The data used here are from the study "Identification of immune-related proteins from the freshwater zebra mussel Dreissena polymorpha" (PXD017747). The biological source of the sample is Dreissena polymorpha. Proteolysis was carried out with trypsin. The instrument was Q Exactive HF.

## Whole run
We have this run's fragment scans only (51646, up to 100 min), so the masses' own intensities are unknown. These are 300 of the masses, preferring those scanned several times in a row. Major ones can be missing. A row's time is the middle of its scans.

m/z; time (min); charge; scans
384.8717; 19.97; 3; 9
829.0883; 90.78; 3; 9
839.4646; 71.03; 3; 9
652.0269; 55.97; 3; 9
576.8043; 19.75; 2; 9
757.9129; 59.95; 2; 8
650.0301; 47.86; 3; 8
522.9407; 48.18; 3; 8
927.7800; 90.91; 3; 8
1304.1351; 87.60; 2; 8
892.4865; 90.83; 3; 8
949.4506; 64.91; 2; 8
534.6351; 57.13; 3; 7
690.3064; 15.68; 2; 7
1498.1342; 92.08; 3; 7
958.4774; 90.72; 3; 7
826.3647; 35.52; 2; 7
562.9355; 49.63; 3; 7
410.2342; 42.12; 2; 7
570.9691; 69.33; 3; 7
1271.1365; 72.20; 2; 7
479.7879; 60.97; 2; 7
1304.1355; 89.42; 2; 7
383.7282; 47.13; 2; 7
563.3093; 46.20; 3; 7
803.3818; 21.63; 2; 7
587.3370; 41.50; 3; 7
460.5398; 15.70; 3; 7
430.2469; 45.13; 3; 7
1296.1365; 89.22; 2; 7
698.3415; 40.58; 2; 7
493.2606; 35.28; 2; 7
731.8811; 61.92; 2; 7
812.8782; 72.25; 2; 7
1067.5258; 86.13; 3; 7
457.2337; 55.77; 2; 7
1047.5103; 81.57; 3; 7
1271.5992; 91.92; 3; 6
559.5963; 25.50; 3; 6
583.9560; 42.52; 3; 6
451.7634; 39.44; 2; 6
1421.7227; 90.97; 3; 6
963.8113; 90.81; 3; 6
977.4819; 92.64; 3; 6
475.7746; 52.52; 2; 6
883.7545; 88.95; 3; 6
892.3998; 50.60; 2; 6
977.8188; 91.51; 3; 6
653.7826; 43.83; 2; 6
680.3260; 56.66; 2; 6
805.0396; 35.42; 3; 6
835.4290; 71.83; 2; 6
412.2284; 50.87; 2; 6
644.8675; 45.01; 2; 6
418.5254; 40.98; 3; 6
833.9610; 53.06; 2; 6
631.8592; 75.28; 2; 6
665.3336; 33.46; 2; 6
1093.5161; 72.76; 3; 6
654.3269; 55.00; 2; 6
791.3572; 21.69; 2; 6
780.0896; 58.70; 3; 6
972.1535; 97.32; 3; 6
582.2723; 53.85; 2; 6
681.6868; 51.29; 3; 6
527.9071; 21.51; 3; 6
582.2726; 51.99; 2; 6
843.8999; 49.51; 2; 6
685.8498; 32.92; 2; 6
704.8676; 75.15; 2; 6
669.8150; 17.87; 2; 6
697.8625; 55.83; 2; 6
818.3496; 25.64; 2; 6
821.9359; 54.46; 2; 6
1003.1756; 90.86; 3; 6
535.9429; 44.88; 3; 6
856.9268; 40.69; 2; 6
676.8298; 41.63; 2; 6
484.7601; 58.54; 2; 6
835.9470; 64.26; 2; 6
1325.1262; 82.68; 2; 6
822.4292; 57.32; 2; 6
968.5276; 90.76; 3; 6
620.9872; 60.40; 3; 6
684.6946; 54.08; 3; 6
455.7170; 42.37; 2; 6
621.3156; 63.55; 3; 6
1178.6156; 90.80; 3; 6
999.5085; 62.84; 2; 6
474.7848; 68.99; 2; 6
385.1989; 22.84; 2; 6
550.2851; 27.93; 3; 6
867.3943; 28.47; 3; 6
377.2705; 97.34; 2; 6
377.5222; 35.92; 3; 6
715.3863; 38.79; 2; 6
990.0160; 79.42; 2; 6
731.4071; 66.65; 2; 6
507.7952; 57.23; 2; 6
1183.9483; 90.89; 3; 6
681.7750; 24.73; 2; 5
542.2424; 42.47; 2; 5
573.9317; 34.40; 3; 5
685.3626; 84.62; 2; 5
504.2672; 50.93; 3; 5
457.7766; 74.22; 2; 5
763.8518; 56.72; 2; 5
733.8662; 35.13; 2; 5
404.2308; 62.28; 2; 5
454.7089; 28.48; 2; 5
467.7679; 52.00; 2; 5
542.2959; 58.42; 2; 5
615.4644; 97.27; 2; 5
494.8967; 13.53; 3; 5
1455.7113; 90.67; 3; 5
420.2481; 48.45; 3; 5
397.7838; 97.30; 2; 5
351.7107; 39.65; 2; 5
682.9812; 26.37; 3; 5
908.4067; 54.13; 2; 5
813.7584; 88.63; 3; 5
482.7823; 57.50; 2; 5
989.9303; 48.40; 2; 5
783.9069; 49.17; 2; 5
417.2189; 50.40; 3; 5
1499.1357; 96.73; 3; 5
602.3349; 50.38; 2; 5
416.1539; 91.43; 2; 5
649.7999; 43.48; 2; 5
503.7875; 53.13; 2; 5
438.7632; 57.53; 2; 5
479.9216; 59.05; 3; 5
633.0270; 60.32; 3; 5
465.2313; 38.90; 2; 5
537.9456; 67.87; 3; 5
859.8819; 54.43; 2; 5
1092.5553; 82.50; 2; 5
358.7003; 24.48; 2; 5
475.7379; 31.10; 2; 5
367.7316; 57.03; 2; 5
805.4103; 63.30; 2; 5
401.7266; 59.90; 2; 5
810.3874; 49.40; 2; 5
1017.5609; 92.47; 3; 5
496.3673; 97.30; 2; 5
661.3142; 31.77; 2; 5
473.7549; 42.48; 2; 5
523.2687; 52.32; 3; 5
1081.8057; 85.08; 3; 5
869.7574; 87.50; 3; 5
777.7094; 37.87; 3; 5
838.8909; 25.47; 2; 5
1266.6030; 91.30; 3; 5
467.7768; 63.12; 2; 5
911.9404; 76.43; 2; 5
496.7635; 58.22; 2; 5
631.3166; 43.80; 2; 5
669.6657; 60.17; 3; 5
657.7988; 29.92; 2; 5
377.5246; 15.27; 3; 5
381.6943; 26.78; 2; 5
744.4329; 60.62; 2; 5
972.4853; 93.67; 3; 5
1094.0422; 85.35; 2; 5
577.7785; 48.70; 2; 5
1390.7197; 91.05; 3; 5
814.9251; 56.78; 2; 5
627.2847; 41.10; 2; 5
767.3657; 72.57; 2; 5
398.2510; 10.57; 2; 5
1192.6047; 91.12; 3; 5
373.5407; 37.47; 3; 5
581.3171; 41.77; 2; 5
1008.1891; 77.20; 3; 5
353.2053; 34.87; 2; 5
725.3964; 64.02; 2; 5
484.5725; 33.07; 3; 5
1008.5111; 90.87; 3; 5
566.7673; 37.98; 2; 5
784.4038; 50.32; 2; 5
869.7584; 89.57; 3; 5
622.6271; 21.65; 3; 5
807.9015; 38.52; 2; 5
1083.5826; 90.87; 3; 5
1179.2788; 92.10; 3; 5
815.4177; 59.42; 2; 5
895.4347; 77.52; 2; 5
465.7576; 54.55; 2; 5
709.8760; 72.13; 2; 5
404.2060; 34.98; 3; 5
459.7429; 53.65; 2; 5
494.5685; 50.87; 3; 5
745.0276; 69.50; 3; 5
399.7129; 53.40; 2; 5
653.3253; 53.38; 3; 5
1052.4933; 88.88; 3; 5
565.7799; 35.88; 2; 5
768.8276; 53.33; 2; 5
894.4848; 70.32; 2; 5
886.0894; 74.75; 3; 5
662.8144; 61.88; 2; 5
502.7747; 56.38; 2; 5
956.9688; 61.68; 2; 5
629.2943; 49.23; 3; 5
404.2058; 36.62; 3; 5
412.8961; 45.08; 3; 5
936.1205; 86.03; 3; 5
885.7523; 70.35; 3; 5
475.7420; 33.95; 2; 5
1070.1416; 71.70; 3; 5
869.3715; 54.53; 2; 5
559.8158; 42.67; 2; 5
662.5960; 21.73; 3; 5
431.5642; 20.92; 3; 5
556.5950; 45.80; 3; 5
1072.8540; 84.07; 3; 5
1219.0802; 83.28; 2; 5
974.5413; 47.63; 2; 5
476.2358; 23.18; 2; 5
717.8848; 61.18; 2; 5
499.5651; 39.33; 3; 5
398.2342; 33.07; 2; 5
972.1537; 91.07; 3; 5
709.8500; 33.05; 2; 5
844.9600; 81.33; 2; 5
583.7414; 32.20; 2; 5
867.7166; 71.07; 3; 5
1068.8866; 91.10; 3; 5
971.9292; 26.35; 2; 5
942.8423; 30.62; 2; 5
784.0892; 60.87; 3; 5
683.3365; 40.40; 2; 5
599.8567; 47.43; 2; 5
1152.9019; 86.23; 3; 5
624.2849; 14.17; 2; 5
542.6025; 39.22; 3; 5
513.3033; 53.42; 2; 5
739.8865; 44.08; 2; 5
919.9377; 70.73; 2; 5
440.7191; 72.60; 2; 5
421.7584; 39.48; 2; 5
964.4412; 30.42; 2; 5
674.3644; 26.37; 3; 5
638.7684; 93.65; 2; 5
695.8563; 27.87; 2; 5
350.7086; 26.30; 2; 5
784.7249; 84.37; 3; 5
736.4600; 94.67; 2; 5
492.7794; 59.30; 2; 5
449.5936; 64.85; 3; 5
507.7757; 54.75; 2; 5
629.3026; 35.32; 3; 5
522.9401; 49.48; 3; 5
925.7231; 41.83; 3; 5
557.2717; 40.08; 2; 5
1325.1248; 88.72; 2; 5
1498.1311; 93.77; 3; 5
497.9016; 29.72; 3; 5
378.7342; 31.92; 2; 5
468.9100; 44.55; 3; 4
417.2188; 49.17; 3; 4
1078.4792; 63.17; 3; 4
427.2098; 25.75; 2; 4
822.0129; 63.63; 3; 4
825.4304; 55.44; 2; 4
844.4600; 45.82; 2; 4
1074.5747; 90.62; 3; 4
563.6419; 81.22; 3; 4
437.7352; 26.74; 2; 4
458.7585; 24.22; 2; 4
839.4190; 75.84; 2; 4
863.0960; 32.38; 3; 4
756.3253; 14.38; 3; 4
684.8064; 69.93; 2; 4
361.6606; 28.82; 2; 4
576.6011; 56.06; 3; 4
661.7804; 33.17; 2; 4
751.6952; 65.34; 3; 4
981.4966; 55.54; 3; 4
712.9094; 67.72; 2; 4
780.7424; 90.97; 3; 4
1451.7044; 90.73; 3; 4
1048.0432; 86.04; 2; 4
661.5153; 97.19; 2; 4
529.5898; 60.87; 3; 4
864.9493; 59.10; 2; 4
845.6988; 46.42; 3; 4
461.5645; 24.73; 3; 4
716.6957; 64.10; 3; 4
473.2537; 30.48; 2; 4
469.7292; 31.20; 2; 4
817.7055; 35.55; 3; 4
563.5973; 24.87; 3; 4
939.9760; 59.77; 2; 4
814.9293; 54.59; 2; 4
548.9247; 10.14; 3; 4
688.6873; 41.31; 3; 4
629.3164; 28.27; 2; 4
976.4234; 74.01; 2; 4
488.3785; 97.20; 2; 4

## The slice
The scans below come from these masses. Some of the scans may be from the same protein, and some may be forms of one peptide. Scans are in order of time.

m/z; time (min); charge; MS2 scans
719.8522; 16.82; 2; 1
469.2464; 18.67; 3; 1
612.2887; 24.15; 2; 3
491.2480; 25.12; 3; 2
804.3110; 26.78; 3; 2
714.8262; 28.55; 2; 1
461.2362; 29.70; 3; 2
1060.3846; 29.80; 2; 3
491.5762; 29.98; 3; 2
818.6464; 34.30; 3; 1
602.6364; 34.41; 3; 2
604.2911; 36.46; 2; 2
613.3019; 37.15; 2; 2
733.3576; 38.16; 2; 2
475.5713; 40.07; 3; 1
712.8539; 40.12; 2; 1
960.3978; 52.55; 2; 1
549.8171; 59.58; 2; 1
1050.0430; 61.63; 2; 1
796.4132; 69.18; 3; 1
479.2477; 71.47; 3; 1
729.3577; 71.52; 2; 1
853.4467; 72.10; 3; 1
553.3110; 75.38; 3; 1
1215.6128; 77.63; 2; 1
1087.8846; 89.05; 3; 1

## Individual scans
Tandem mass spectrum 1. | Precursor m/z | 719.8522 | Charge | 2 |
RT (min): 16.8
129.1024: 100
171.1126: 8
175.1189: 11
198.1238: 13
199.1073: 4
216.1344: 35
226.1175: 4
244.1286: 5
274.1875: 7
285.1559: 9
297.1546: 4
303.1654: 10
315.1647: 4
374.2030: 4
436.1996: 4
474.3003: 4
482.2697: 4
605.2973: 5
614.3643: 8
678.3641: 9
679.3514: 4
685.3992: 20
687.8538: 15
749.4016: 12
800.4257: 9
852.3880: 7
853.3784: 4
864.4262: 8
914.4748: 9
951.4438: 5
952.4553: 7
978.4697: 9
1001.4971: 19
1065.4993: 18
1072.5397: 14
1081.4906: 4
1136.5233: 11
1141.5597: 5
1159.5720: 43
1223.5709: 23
Top hit: SKSASNDAGM(ox)SIVR
Match probability: 99%
Could also be: none found
Marked peaks: 175.1189 y1, 198.1238 b2-H2O, 199.1073 b2-NH3, 216.1344 b2, 274.1875 y2, 285.1559 b3-H2O, 303.1654 b3, 374.2030 b4, 474.3003 y4, 614.3643 y6-CH4SO, 678.3641 y6, 685.3992 y7-CH4SO, 687.8538 p-CH4SO(2+), 749.4016 y7, 800.4257 y8-CH4SO, 864.4262 y8, 914.4748 y9-CH4SO, 978.4697 y9, 1001.4971 y10-CH4SO, 1065.4993 y10, 1072.5397 y11-CH4SO, 1159.5720 y12-CH4SO, 1223.5709 y12

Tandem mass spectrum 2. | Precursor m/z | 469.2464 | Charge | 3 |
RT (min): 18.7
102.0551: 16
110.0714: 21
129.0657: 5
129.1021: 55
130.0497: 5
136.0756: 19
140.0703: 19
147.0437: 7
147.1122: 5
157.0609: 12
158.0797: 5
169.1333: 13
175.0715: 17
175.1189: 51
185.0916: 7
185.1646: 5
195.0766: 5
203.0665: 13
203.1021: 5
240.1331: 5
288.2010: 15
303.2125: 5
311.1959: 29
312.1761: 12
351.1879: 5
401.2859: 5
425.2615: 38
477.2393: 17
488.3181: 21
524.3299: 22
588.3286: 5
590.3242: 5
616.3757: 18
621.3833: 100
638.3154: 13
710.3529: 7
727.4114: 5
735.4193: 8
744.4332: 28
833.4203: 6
Top hit: ETSSEKQQSIIR
Match probability: 99%
Could also be: none found
Marked peaks: 102.0551 a1, 175.1189 y1, 203.1021 a2, 288.2010 y2, 401.2859 y3, 488.3181 y4, 616.3757 y5, 727.4114 y6-NH3, 744.4332 y6
Probable second peptide in the scan: DSNPVIHR (2+, m/z 469.25): 203.0665 b2, 312.1761 y2, 425.2615 y3, 524.3299 y4, 621.3833 y5, 735.4193 y6

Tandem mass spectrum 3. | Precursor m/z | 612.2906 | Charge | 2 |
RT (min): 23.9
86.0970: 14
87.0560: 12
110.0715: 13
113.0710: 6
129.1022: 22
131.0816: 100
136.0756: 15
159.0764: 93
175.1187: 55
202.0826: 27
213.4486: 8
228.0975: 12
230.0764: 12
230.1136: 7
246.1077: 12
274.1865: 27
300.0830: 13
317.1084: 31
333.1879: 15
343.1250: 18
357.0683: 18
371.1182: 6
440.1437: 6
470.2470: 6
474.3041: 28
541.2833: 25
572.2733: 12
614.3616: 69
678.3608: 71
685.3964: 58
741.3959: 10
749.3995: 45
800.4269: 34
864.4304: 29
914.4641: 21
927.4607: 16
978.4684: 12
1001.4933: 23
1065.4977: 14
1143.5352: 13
Relative to scan 1, the neutral mass is about 215.12 Da lighter. Recurring here: that scan's y1, y2, y4, y6, y7, y8, y9 and y10. Shifted by that mass: scan 1's b4 to 159.0764 (b2 here).
Top hit: SASNDAGM(ox)SIVR
Match probability: 99%
Could also be: none found
Marked peaks: 86.0970 immonium L/I, 87.0560 immonium N, 131.0816 a2, 159.0764 b2, 175.1187 y1, 202.0826 int(SN), 228.0975 b3-H2O, 230.0764 int(ND), 246.1077 b3, 274.1865 y2, 317.1084 int(SND), 343.1250 b4-NH3, 474.3041 y4, 614.3616 y6-CH4SO, 678.3608 y6, 685.3964 y7-CH4SO, 749.3995 y7, 800.4269 y8-CH4SO, 864.4304 y8, 914.4641 y9-CH4SO, 978.4684 y9, 1065.4977 y10

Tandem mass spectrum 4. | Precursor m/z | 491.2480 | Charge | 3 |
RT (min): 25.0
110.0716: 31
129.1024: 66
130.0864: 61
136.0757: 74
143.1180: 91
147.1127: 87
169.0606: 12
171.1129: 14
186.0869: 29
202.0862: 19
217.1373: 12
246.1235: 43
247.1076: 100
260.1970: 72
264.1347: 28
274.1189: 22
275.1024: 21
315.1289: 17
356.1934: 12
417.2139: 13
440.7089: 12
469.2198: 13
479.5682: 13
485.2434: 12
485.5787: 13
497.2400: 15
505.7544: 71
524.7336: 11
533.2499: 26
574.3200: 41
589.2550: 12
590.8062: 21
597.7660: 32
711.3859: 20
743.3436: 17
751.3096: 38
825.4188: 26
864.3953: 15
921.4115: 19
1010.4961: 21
Top hit: QYGIGQNHGQEIK
Match probability: 99%
Could also be: none found
Marked peaks: 110.0716 immonium H, 129.1024 y1-H2O, 130.0864 y1-NH3, 136.0757 immonium Y, 143.1180 int(GI-CO), 147.1127 y1, 171.1129 int(GI), 186.0869 int(GQ), 260.1970 y2, 264.1347 a2, 274.1189 b2-H2O, 275.1024 b2-NH3, 315.1289 int(GQE), 356.1934 y6(2+), 440.7089 b8-H2O(2+), 469.2198 b9-H2O(2+), 485.2434 p-H2O(3+), 485.5787 p-H2O(3+) isotope, 497.2400 y9-NH3(2+), 505.7544 y9(2+), 533.2499 b10-H2O(2+), 574.3200 y5, 590.8062 y11(2+), 597.7660 b11-H2O(2+), 743.3436 b7-H2O, 825.4188 y7, 1010.4961 y9

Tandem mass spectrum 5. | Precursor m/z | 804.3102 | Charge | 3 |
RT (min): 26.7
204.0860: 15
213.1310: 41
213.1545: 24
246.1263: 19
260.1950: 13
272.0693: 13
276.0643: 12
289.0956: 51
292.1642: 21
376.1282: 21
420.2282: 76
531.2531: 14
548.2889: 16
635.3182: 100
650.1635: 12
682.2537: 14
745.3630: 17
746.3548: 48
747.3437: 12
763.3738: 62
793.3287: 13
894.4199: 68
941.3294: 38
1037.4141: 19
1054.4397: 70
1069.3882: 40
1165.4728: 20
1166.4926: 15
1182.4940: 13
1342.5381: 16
Top hit: YKC(cam)DDGSDQC(cam)QC(cam)MQSQC(cam)IK
Match probability: 99%
Could also be: none found
Marked peaks: 260.1950 y2, 276.0643 int(C(cam)D), 289.0956 int(QC(cam)), 292.1642 b2, 376.1282 int(SQC(cam)), 420.2282 y3, 531.2531 y4-NH3, 548.2889 y4, 635.3182 y5, 682.2537 b5, 745.3630 y6-H2O, 746.3548 y6-NH3, 763.3738 y6, 793.3287 y12(2+), 894.4199 y7, 941.3294 b8, 1037.4141 y8-NH3, 1054.4397 y8, 1069.3882 b9, 1165.4728 y9-NH3, 1182.4940 y9, 1342.5381 y10

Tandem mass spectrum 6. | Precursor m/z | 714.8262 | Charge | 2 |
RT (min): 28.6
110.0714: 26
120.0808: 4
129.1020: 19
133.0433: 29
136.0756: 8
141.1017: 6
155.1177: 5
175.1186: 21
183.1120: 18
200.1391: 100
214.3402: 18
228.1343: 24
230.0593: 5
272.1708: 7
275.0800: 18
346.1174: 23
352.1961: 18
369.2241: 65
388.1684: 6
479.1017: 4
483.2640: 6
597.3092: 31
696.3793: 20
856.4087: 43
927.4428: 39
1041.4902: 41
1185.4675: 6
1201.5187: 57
Top hit: NIC(cam)NAC(cam)VNNPPR
Match probability: 99%
Could also be: none found
Marked peaks: 133.0433 immonium C(cam), 175.1186 y1, 200.1391 a2, 228.1343 b2, 272.1708 y2, 275.0800 int(C(cam)N), 346.1174 int(C(cam)NA), 352.1961 y3-NH3, 369.2241 y3, 388.1684 b3, 483.2640 y4, 597.3092 y5, 696.3793 y6, 856.4087 y7, 927.4428 y8, 1041.4902 y9, 1201.5187 y10

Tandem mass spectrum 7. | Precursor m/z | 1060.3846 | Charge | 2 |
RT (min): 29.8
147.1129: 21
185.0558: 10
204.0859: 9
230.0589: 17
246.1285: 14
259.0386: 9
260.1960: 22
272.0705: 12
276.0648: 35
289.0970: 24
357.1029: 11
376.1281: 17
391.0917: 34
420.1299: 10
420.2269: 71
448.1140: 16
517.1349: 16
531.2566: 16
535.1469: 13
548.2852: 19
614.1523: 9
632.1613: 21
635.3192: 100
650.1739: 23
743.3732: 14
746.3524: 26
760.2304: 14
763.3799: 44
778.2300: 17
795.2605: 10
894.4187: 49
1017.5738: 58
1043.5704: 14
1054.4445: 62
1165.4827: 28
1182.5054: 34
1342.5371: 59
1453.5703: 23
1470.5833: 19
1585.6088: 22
Relative to scan 5, this peptide measures about 291.15 Da lighter. The peaks in common include scan 5's y3, y4, y5, y6, y7, y8, y9 and y10. Shifted by that mass: that scan's b5 to 391.0917 (b3 here), b8 to 650.1739 (b6 here), b9 to 778.2300 (b7 here).
Top hit: C(cam)DDGSDQC(cam)QC(cam)MQSQC(cam)IK
Match probability: 99%
Could also be: none found
Marked peaks: 147.1129 y1, 260.1960 y2, 276.0648 b2, 289.0970 int(QC(cam)), 376.1281 int(SQC(cam)), 391.0917 b3, 420.2269 y3, 448.1140 b4, 517.1349 b5-H2O, 531.2566 y4-NH3, 535.1469 b5, 548.2852 y4, 632.1613 b6-H2O, 635.3192 y5, 650.1739 b6, 746.3524 y6-NH3, 763.3799 y6, 778.2300 b7, 894.4187 y7, 1054.4445 y8, 1165.4827 y9-NH3, 1182.5054 y9, 1342.5371 y10, 1453.5703 y11-NH3, 1470.5833 y11, 1585.6088 y12

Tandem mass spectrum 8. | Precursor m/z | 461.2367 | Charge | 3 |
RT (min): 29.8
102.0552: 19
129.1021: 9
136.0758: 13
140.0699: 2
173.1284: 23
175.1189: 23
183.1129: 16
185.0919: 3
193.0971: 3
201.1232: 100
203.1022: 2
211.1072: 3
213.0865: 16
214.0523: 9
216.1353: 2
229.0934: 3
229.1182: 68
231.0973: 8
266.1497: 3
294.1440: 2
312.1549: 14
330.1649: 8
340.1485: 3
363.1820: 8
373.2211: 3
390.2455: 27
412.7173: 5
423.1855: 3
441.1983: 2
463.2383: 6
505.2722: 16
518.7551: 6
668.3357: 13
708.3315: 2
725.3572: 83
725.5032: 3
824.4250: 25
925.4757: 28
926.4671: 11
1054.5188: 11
Top hit: VEVETVGYDSKR
Match probability: 99%
Could also be: none found
Marked peaks: 102.0552 immonium E, 136.0758 immonium Y, 175.1189 y1, 201.1232 a2, 203.1022 int(ET-CO), 211.1072 b2-H2O, 213.0865 int(ET-H2O), 216.1353 int(SK), 229.1182 b2, 231.0973 int(ET), 312.1549 int(VET-H2O), 330.1649 int(VET), 363.1820 y6(2+), 373.2211 y3-NH3, 390.2455 y3, 412.7173 y7(2+), 463.2383 y8(2+), 505.2722 y4, 518.7551 y9-H2O(2+), 668.3357 y5, 708.3315 y6-NH3, 725.3572 y6, 824.4250 y7, 925.4757 y8, 1054.5188 y9

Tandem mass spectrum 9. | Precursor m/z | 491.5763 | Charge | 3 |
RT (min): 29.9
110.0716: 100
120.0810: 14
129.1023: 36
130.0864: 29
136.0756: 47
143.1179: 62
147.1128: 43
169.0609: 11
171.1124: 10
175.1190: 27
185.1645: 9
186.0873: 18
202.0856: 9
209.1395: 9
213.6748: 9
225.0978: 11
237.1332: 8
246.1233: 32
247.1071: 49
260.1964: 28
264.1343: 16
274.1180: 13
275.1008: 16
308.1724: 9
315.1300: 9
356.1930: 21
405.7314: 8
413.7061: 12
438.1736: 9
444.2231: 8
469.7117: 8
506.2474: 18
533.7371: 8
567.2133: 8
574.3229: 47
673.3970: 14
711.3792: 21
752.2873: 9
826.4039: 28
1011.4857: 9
Relative to scan 4, this peptide measures about 0.98 Da heavier. Recurring here: that scan's y1, y2, y5 and y6(2+). Shifted by that mass, divided by the ion's charge: that scan's y7 to 826.4039, y9 to 1011.4857, y9(2+) to 506.2474.
Top hit: QYGIGQN(deam)HGQEIK
Match probability: 99%
Could also be: none found
Marked peaks: 110.0716 immonium H, 129.1023 y1-H2O, 130.0864 y1-NH3, 136.0756 immonium Y, 143.1179 int(GI-CO), 147.1128 y1, 171.1124 int(GI), 186.0873 int(GQ), 260.1964 y2, 264.1343 a2, 274.1180 b2-H2O, 275.1008 b2-NH3, 315.1300 int(GQE), 356.1930 y6(2+), 413.7061 y7(2+), 438.1736 int(GQN(deam)H), 444.2231 b4-H2O, 469.7117 b9-H2O(2+), 506.2474 y9(2+), 533.7371 b10-H2O(2+), 574.3229 y5, 711.3792 y6, 826.4039 y7, 1011.4857 y9

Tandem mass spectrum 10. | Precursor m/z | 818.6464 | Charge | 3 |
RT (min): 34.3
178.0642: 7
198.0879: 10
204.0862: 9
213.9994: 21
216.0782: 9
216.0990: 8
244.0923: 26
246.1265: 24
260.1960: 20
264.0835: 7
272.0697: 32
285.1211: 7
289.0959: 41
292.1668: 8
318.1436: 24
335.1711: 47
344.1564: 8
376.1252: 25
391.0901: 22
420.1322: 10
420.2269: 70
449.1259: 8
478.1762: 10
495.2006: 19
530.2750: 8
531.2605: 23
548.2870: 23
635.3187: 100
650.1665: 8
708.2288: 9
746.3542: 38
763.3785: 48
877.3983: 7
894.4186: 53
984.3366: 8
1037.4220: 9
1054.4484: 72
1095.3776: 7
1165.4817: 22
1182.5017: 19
Relative to scan 5, the neutral mass is about 43.01 Da heavier. Recurring here: scan 5's y2, y3, y4, y5, y6, y7, y8 and y9. Shifted by that mass: that scan's b2 to 335.1711, b8 to 984.3366.
Top hit: YK(carb)C(cam)DDGSDQC(cam)QC(cam)MQSQC(cam)IK
Match probability: 90%
Could also be: none found
Marked peaks: 198.0879 int(QS-H2O), 216.0990 int(QS), 244.0923 int(DQ), 260.1960 y2, 289.0959 int(QC(cam)), 318.1436 b2-NH3, 335.1711 b2, 344.1564 int(QSQ), 391.0901 int(C(cam)DD), 420.2269 y3, 449.1259 int(C(cam)QC(cam)), 478.1762 b3-NH3, 495.2006 b3, 530.2750 y4-H2O, 531.2605 y4-NH3, 548.2870 y4, 635.3187 y5, 708.2288 b5-NH3, 746.3542 y6-NH3, 763.3785 y6, 877.3983 y7-NH3, 894.4186 y7, 984.3366 b8, 1037.4220 y8-NH3, 1054.4484 y8, 1095.3776 b9-NH3, 1165.4817 y9-NH3, 1182.5017 y9

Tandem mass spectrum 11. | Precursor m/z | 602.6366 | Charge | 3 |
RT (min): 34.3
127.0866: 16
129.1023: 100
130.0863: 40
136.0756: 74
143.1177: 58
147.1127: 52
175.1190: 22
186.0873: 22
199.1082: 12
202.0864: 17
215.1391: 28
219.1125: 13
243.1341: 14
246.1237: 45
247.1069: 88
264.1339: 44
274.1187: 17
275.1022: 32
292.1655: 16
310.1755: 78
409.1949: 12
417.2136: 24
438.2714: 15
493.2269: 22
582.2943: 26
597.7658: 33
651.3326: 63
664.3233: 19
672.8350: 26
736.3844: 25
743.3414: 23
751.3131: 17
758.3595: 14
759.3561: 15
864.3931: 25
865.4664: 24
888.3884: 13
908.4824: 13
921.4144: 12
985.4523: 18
Top hit: no peptide assigned

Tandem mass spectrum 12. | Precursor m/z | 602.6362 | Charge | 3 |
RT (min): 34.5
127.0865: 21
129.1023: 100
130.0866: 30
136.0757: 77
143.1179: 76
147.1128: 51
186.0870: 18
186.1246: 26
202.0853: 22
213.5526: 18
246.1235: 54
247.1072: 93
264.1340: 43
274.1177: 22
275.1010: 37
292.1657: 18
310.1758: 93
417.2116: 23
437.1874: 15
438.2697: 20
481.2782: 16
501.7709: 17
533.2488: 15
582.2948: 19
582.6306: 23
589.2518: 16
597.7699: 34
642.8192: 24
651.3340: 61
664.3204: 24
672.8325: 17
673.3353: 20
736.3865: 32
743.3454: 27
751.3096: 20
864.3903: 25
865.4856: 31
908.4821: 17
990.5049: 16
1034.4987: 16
Top hit: none found

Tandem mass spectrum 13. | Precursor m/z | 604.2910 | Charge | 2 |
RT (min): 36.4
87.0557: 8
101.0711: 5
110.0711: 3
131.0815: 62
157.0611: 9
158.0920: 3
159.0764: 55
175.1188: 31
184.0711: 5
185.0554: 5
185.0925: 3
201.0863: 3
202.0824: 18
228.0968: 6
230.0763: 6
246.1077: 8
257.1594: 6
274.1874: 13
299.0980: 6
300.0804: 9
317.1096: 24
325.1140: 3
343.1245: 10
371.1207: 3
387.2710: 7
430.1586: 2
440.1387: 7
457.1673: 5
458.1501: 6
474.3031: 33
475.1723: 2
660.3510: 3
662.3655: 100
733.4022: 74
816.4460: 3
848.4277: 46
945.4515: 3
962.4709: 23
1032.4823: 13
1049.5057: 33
Compared with scan 3, this peptide measures about 16.00 Da lighter. Shared peaks include that scan's b2, b3, y1, y2 and y4. Shifted by that mass: scan 3's y6 to 662.3655, y7 to 733.4022, y8 to 848.4277, y9 to 962.4709, y10 to 1049.5057.
Top hit: SASNDAGMSIVR
Match probability: 99%
Could also be: none found
Marked peaks: 87.0557 immonium N, 131.0815 a2, 158.0920 y1-NH3, 159.0764 b2, 175.1188 y1, 184.0711 int(SN-H2O), 202.0824 int(SN), 228.0968 b3-H2O, 230.0763 int(ND), 246.1077 b3, 257.1594 y2-NH3, 274.1874 y2, 299.0980 int(SND-H2O), 317.1096 int(SND), 343.1245 b4-NH3, 387.2710 y3, 457.1673 b5-H2O, 458.1501 b5-NH3, 474.3031 y4, 662.3655 y6, 733.4022 y7, 848.4277 y8, 945.4515 y9-NH3, 962.4709 y9, 1032.4823 y10-NH3, 1049.5057 y10

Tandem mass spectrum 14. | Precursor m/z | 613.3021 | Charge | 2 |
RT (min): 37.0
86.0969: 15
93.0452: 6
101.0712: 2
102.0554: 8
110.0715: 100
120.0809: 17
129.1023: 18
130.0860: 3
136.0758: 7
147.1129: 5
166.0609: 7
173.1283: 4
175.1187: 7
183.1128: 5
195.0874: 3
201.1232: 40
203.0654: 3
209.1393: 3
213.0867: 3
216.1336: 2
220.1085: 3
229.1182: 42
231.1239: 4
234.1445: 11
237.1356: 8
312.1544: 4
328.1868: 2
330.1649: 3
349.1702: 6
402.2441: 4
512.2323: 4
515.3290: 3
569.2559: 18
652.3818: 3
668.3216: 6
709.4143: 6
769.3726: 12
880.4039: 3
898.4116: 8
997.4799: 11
Compared with scan 8, the neutral mass is about 156.10 Da lighter. Shared peaks include that scan's b2. Moved by the same mass: that scan's y3 to 234.1445 (y2 here), y4 to 349.1702 (y3 here), y5 to 512.2323 (y4 here), y6 to 569.2559 (y5 here), y7 to 668.3216 (y6 here).
Top hit: VEVETVGYDSK
Match probability: 99%
Could also be: none found
Marked peaks: 102.0554 immonium E, 129.1023 y1-H2O, 130.0860 y1-NH3, 136.0758 immonium Y, 147.1129 y1, 201.1232 a2, 203.0654 int(DS), 216.1336 y2-H2O, 229.1182 b2, 234.1445 y2, 312.1544 int(VET-H2O), 328.1868 b3, 330.1649 int(VET), 349.1702 y3, 512.2323 y4, 569.2559 y5, 668.3216 y6, 769.3726 y7, 880.4039 y8-H2O, 898.4116 y8, 997.4799 y9

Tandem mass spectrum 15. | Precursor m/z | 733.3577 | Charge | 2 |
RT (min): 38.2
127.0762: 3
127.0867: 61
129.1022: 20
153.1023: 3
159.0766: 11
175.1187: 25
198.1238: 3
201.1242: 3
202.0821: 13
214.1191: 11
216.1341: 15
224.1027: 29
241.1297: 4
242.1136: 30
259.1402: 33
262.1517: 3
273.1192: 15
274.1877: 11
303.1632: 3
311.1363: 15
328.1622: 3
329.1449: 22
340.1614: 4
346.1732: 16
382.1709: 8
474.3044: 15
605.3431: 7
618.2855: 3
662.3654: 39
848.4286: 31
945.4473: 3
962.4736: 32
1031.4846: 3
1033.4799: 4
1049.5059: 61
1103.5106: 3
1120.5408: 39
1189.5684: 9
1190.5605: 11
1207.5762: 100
Relative to scan 1, the neutral mass is about 27.01 Da heavier. Recurring here: that scan's y1, y2 and y4.
Top hit: SK(carb)SASNDAGMSIVR
Match probability: 90%
Could also be: none found
Marked peaks: 159.0766 int(SA), 175.1187 y1, 201.1242 int(SI), 202.0821 int(SN), 241.1297 b2-H2O, 242.1136 b2-NH3, 259.1402 b2, 273.1192 int(ASN), 274.1877 y2, 328.1622 b3-H2O, 329.1449 b3-NH3, 346.1732 b3, 474.3044 y4, 605.3431 y5, 618.2855 b6, 662.3654 y6, 848.4286 y8, 945.4473 y9-NH3, 962.4736 y9, 1049.5059 y10, 1103.5106 y11-NH3, 1120.5408 y11, 1189.5684 y12-H2O, 1207.5762 y12

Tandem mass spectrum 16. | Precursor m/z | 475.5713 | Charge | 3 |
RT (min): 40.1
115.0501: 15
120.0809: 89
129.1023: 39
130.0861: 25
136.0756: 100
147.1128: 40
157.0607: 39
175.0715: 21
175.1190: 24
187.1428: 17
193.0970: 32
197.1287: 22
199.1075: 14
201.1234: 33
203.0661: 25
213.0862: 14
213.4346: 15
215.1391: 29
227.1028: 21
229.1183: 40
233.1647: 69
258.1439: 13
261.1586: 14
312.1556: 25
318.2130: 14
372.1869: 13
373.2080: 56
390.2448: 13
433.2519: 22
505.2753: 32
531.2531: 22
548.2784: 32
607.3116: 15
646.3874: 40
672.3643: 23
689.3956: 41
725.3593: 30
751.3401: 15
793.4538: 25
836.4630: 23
Top hit: VEVETVGYDSK(carb)R
Match probability: 35%
Could also be: none found
Marked peaks: 136.0756 immonium Y, 175.1190 y1, 201.1234 a2, 229.1183 b2, 258.1439 int(TVG), 433.2519 y3, 531.2531 y4-NH3, 548.2784 y4, 751.3401 y6-NH3

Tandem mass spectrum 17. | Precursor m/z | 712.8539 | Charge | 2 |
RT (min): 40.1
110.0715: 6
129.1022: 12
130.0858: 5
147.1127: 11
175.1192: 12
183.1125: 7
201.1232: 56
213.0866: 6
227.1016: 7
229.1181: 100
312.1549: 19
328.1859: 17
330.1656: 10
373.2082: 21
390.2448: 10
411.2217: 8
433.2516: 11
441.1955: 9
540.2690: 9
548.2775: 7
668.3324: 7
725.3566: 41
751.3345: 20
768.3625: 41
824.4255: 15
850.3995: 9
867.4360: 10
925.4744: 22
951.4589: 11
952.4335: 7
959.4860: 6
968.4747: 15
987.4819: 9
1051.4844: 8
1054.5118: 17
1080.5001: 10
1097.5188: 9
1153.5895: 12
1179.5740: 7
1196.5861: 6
Compared with scan 8, this peptide measures about 43.00 Da heavier. Recurring here: scan 8's b2 and y1. Moved by the same mass: scan 8's y3 to 433.2516, y4 to 548.2775, y6 to 768.3625, y7 to 867.4360, y8 to 968.4747.
Top hit: VEVETVGYDSK(carb)R
Match probability: 85%
Could also be: none found
Marked peaks: 175.1192 y1, 201.1232 a2, 229.1181 b2, 312.1549 int(VET-H2O), 328.1859 b3, 330.1656 int(VET), 433.2516 y3, 540.2690 b5-H2O, 548.2775 y4, 751.3345 y6-NH3, 768.3625 y6, 850.3995 y7-NH3, 867.4360 y7, 951.4589 y8-NH3, 968.4747 y8, 1080.5001 y9-NH3, 1097.5188 y9, 1196.5861 y10

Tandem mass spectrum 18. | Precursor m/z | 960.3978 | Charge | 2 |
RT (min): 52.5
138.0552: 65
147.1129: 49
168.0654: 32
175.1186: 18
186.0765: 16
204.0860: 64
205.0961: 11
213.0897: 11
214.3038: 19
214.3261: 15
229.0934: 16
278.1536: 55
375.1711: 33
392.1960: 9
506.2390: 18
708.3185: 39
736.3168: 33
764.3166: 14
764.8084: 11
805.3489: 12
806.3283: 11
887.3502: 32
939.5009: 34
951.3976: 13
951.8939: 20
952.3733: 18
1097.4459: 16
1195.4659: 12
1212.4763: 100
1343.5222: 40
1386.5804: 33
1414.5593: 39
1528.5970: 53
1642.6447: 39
Top hit: FGEDAERYEDMANNMK
Match probability: 99%
Could also be: none found
Marked peaks: 147.1129 y1, 205.0961 b2, 229.0934 int(NN), 278.1536 y2, 375.1711 y3-NH3, 392.1960 y3, 506.2390 y4, 708.3185 y6, 736.3168 y12(2+), 764.8084 b13(2+), 805.3489 b7, 806.3283 y7-NH3, 887.3502 b15(2+), 951.3976 p-H2O(2+), 951.8939 p-NH3(2+), 1097.4459 b9, 1195.4659 b10-NH3, 1212.4763 b10, 1343.5222 b11, 1414.5593 b12, 1528.5970 b13, 1642.6447 b14

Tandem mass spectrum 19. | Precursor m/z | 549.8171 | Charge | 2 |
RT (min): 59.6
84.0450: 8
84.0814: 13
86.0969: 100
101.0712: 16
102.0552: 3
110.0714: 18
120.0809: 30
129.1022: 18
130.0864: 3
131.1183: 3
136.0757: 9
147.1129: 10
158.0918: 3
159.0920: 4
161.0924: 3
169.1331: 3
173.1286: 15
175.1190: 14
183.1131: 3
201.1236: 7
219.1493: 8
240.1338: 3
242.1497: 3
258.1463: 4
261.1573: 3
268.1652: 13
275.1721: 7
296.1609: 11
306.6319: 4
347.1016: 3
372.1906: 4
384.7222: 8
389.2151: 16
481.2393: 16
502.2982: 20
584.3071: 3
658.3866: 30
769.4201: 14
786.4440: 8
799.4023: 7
Top hit: QAIQGVLNQK
Match probability: 99%
Could also be: none found
Marked peaks: 84.0450 immonium Q-NH3, 84.0814 immonium K-NH3, 86.0969 immonium L/I, 101.0712 a1, 129.1022 y1-H2O, 130.0864 y1-NH3, 147.1129 y1, 242.1497 int(IQ), 258.1463 y2-NH3, 275.1721 y2, 296.1609 b3-NH3, 372.1906 y3-NH3, 389.2151 y3, 481.2393 b5-NH3, 502.2982 y4, 658.3866 y6, 769.4201 y7-NH3, 786.4440 y7

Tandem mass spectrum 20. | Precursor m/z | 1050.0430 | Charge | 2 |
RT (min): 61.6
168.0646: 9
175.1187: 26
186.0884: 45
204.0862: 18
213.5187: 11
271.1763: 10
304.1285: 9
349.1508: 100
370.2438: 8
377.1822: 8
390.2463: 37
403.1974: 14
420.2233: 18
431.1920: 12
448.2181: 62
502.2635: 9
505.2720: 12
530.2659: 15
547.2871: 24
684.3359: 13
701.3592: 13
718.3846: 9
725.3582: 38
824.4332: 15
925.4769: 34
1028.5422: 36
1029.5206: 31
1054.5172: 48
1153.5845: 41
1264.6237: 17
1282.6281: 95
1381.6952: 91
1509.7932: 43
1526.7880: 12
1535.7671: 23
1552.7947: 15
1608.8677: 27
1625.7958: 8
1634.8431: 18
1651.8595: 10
Compared with scan 8, the neutral mass is about 717.38 Da heavier. The peaks in common include scan 8's y1, y3, y4, y6, y7, y8 and y9.
Top hit: ANYVVK(carb)VEVETVGYDSKR
Match probability: 90%
Could also be: none found
Marked peaks: 175.1187 y1, 186.0884 b2, 271.1763 int(VK(carb)), 349.1508 b3, 370.2438 int(VVK(carb)), 377.1822 int(NYV), 390.2463 y3, 420.2233 a4, 431.1920 b4-NH3, 448.2181 b4, 505.2720 y4, 530.2659 b5-NH3, 547.2871 b5, 701.3592 b6-NH3, 718.3846 b6, 725.3582 y6, 824.4332 y7, 925.4769 y8, 1028.5422 b9-NH3, 1054.5172 y9, 1153.5845 y10, 1264.6237 y11-H2O, 1282.6281 y11, 1381.6952 y12, 1535.7671 y13-NH3, 1552.7947 y13, 1634.8431 y14-NH3, 1651.8595 y14

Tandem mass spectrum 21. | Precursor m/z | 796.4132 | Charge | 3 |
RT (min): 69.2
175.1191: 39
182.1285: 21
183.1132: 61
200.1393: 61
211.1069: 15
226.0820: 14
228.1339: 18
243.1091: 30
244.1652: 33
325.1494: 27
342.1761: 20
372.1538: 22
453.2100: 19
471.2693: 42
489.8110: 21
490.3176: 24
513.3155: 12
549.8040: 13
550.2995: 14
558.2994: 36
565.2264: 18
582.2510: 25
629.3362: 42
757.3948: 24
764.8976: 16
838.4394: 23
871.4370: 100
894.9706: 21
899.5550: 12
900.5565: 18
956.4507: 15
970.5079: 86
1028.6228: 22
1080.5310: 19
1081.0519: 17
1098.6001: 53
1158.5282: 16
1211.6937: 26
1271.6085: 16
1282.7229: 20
Top hit: QVNQELFDMALKVNQASPAQR
Match probability: 99%
Could also be: none found
Marked peaks: 175.1191 y1, 200.1393 a2, 211.1069 b2-NH3, 228.1339 b2, 243.1091 int(NQ), 325.1494 b3-NH3, 342.1761 b3, 372.1538 int(NQE), 453.2100 b4-NH3, 471.2693 y4, 549.8040 y10(2+), 558.2994 y5, 582.2510 b5-NH3, 629.3362 y6, 757.3948 y7, 764.8976 y14(2+), 838.4394 y15(2+), 871.4370 y8, 894.9706 y16(2+), 956.4507 b8-H2O, 970.5079 y9, 1098.6001 y10, 1158.5282 b10-H2O, 1211.6937 y11, 1271.6085 b11-H2O, 1282.7229 y12

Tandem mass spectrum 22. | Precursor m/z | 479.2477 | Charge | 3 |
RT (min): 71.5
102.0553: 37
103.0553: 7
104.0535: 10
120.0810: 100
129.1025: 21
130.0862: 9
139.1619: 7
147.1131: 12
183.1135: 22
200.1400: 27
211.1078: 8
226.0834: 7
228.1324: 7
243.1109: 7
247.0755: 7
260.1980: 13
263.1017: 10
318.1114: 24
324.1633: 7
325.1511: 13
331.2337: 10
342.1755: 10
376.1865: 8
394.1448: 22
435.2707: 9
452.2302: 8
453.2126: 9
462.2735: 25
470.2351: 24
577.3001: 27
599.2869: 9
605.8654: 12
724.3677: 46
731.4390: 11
Compared with scan 21, the neutral mass is about 951.50 Da lighter. Shared peaks include that scan's b2 and b3. Shifted by that mass: scan 21's y11 to 260.1980 (y2 here), y12 to 331.2337 (y3 here).
Top hit: QVNQELFDMALK
Match probability: 99%
Could also be: none found
Marked peaks: 102.0553 immonium E, 104.0535 immonium M, 120.0810 immonium F, 129.1025 y1-H2O, 130.0862 y1-NH3, 147.1131 y1, 200.1400 a2, 211.1078 b2-NH3, 228.1324 b2, 247.0755 int(DM), 260.1980 y2, 263.1017 int(FD), 318.1114 int(DMA), 324.1633 b3-H2O, 325.1511 b3-NH3, 331.2337 y3, 342.1755 b3, 376.1865 int(LFD), 394.1448 int(FDM), 452.2302 b4-H2O, 453.2126 b4-NH3, 462.2735 y4, 470.2351 b4, 577.3001 y5, 724.3677 y6

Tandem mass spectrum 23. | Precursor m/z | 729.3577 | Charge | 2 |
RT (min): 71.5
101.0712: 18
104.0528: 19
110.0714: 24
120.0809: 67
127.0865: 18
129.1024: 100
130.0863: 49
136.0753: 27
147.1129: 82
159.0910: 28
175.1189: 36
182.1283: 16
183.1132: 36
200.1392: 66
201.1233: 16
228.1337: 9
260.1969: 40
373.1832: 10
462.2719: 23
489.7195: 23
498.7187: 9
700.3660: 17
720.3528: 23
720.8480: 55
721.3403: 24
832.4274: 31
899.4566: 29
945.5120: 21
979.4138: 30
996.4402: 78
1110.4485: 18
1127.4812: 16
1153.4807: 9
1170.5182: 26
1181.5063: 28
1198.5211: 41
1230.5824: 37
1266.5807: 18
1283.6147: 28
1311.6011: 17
Top hit: QVNQELFDMALK, carrying a sodium ion in place of a proton (+21.982 Da) at an undetermined site
Match probability: 40%
Could also be: none found
Marked peaks: 101.0712 a1, 104.0528 immonium M, 120.0809 immonium F, 129.1024 y1-H2O, 130.0863 y1-NH3, 147.1129 y1, 200.1392 a2, 228.1337 b2, 260.1969 y2, 462.2719 y4, 720.3528 p-H2O(2+), 720.8480 p-NH3(2+), 979.4138 b8-NH3, 996.4402 b8, 1110.4485 b9-NH3, 1127.4812 b9, 1170.5182 a10, 1198.5211 b10, 1230.5824 y10, 1283.6147 a11, 1311.6011 b11

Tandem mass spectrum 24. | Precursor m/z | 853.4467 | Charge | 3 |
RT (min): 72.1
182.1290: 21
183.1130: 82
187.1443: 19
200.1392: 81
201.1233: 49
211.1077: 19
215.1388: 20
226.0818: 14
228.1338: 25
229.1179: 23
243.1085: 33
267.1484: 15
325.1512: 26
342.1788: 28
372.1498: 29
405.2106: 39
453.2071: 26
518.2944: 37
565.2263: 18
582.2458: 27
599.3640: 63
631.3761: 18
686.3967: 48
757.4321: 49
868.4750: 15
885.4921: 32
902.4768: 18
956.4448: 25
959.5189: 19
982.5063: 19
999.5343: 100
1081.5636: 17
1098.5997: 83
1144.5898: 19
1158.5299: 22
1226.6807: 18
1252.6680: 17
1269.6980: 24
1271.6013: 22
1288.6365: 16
Top hit: QVNQELFDMALK(carb)VNQASPAQRK
Match probability: 40%
Could also be: none found
Marked peaks: 200.1392 a2, 211.1077 b2-NH3, 228.1338 b2, 243.1085 int(NQ), 325.1512 b3-NH3, 342.1788 b3, 372.1498 int(NQE), 453.2071 b4-NH3, 582.2458 b5-NH3, 599.3640 y5, 686.3967 y6, 757.4321 y7, 868.4750 y8-NH3, 885.4921 y8, 956.4448 b8-H2O, 982.5063 y9-NH3, 999.5343 y9, 1081.5636 y10-NH3, 1098.5997 y10, 1158.5299 b10-H2O, 1252.6680 y11-NH3, 1269.6980 y11, 1271.6013 b11-H2O

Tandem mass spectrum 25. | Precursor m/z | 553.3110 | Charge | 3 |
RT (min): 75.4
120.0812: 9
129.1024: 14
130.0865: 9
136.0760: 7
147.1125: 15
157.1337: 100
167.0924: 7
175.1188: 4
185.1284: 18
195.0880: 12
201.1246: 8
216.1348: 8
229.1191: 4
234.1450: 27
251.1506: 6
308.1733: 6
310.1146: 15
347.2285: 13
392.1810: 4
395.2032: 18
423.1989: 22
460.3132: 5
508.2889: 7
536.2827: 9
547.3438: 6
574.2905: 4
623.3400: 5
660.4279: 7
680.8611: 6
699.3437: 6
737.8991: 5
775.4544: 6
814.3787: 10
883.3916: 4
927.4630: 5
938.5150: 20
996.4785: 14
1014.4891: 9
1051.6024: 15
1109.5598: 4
Top hit: AIIDGHLYDLSLLSK
Match probability: 99%
Could also be: none found
Marked peaks: 129.1024 y1-H2O, 130.0865 y1-NH3, 136.0760 immonium Y, 147.1125 y1, 157.1337 a2, 167.0924 int(GH-CO), 185.1284 b2, 195.0880 int(GH), 201.1246 int(LS), 216.1348 y2-H2O, 229.1191 int(ID), 234.1450 y2, 251.1506 int(HL), 308.1733 int(GHL), 310.1146 int(DGH), 347.2285 y3, 392.1810 int(LYD), 423.1989 int(IDGH), 460.3132 y4, 547.3438 y5, 623.3400 y11(2+), 660.4279 y6, 680.8611 y12(2+), 775.4544 y7, 938.5150 y8, 1051.6024 y9

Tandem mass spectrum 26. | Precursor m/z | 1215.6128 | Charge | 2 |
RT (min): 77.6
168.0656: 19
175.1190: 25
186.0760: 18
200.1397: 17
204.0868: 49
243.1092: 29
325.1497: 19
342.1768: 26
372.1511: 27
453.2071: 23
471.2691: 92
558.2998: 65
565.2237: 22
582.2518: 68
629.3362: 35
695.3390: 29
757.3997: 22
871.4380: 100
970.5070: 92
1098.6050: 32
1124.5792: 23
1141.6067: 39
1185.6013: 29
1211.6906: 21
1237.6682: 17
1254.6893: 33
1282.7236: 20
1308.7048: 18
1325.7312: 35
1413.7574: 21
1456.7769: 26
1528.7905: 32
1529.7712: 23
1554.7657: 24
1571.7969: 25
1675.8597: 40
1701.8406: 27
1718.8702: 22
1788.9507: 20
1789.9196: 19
Against scan 21, the neutral mass is about 42.99 Da heavier. The peaks in common include scan 21's b3, y1, y4, y5, y6, y7, y8 and y9. Moved by the same mass: scan 21's y10 to 1141.6067, y11 to 1254.6893, y12 to 1325.7312.
Top hit: QVNQELFDMALK(carb)VNQASPAQR
Match probability: 90%
Could also be: none found
Marked peaks: 175.1190 y1, 200.1397 a2, 243.1092 int(NQ), 325.1497 b3-NH3, 342.1768 b3, 372.1511 int(NQE), 453.2071 b4-NH3, 471.2691 y4, 558.2998 y5, 582.2518 b5-NH3, 629.3362 y6, 695.3390 b6-NH3, 757.3997 y7, 871.4380 y8, 970.5070 y9, 1124.5792 y10-NH3, 1141.6067 y10, 1237.6682 y11-NH3, 1254.6893 y11, 1308.7048 y12-NH3, 1325.7312 y12, 1456.7769 y13, 1554.7657 y14-NH3, 1571.7969 y14, 1701.8406 y15-NH3, 1718.8702 y15

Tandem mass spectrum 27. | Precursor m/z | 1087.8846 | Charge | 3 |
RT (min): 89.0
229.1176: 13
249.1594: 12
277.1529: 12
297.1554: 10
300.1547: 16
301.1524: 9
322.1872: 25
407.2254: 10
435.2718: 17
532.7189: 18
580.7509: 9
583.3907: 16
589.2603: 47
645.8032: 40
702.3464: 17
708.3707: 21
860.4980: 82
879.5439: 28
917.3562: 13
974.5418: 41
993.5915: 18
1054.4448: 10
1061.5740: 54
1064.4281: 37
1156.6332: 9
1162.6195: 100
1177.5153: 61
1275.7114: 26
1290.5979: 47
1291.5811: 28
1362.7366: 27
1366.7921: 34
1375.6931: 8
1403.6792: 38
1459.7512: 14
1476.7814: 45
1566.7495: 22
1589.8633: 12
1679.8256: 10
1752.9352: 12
Top hit: YEMPSDDQGFIILYLNSITSNPTNLIFR
Match probability: 90%
Could also be: none found
Marked peaks: 249.1594 int(LY-CO), 277.1529 int(LY), 322.1872 y2, 435.2718 y3, 860.4980 y7, 974.5418 y8, 1061.5740 y9, 1162.6195 y10, 1275.7114 y11, 1362.7366 y12, 1459.7512 y13-NH3, 1476.7814 y13, 1589.8633 y14, 1752.9352 y15

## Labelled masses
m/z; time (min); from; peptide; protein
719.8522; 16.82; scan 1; SKSASNDAGM(ox)SIVR; Alpha-macroglobulin receptor-binding domain-containing protein (A0A9D4DN83)
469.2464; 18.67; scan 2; ETSSEKQQSIIR; 14-3-3 domain-containing protein (A0A9D3YH81)
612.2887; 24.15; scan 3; SASNDAGM(ox)SIVR; Alpha-macroglobulin receptor-binding domain-containing protein (A0A9D4DN83)
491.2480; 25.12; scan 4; QYGIGQNHGQEIK; Alpha-macroglobulin receptor-binding domain-containing protein (A0A9D4DN83)
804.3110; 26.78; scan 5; YKC(cam)DDGSDQC(cam)QC(cam)MQSQC(cam)IK; Alpha-macroglobulin receptor-binding domain-containing protein (A0A9D4DN83)
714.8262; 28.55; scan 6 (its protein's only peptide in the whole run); NIC(cam)NAC(cam)VNNPPR; Uncharacterized protein (A0A9D4K568) (rests on one peptide)
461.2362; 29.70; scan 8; VEVETVGYDSKR; Alpha-macroglobulin receptor-binding domain-containing protein (A0A9D4DN83)
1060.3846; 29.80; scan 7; C(cam)DDGSDQC(cam)QC(cam)MQSQC(cam)IK; Alpha-macroglobulin receptor-binding domain-containing protein (A0A9D4DN83)
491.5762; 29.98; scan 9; QYGIGQN(deam)HGQEIK; Alpha-macroglobulin receptor-binding domain-containing protein (A0A9D4DN83)
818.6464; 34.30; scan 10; YK(carb)C(cam)DDGSDQC(cam)QC(cam)MQSQC(cam)IK; Alpha-macroglobulin receptor-binding domain-containing protein (A0A9D4DN83)
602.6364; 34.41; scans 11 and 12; no label; -
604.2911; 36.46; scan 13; SASNDAGMSIVR; Alpha-macroglobulin receptor-binding domain-containing protein (A0A9D4DN83)
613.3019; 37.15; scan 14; VEVETVGYDSK; Alpha-macroglobulin receptor-binding domain-containing protein (A0A9D4DN83)
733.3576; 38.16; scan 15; SK(carb)SASNDAGMSIVR; Alpha-macroglobulin receptor-binding domain-containing protein (A0A9D4DN83)
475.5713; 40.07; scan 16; VEVETVGYDSK(carb)R (only a guess); Alpha-macroglobulin receptor-binding domain-containing protein (A0A9D4DN83), if the peptide is right
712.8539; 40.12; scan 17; VEVETVGYDSK(carb)R; Alpha-macroglobulin receptor-binding domain-containing protein (A0A9D4DN83)
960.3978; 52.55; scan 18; FGEDAERYEDMANNMK; 14-3-3 domain-containing protein (A0A9D3YH81)
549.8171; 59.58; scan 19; QAIQGVLNQK; Alpha-macroglobulin receptor-binding domain-containing protein (A0A9D4DN83)
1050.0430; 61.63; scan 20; ANYVVK(carb)VEVETVGYDSKR; Alpha-macroglobulin receptor-binding domain-containing protein (A0A9D4DN83)
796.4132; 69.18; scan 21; QVNQELFDMALKVNQASPAQR; Alpha-macroglobulin receptor-binding domain-containing protein (A0A9D4DN83)
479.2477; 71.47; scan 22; QVNQELFDMALK; Alpha-macroglobulin receptor-binding domain-containing protein (A0A9D4DN83)
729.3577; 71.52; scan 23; QVNQELFDMALK with a sodium ion in place of a proton (+21.982 Da) (unlocalised) (only a guess); Alpha-macroglobulin receptor-binding domain-containing protein (A0A9D4DN83), if the peptide is right
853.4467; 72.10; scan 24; QVNQELFDMALK(carb)VNQASPAQRK (only a guess); Alpha-macroglobulin receptor-binding domain-containing protein (A0A9D4DN83), if the peptide is right
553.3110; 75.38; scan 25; AIIDGHLYDLSLLSK; MRH domain-containing protein (A0A9D4CJT2)
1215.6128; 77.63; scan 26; QVNQELFDMALK(carb)VNQASPAQR; Alpha-macroglobulin receptor-binding domain-containing protein (A0A9D4DN83)
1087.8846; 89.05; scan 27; YEMPSDDQGFIILYLNSITSNPTNLIFR; Alpha-macroglobulin receptor-binding domain-containing protein (A0A9D4DN83)

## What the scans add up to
- Scans 1, 3, 4, 5, 7, 8, 9, 10, 13, 14, 15, 17, 19, 20, 21, 22, 26 and 27: 12 peptides of Alpha-macroglobulin receptor-binding domain-containing protein (DPMN_187016, A0A9D4DN83). These scans cover residues 98-107, 115-128, 154-181, 213-265 and 286-303 of its 332 residues. Scans 16, 23 and 24 may belong here too.
- Scans 2 and 18: 2 peptides of 14-3-3 domain-containing protein (DPMN_086258, A0A9D3YH81). These scans cover residues 13-28 and 70-81 of its 247 residues.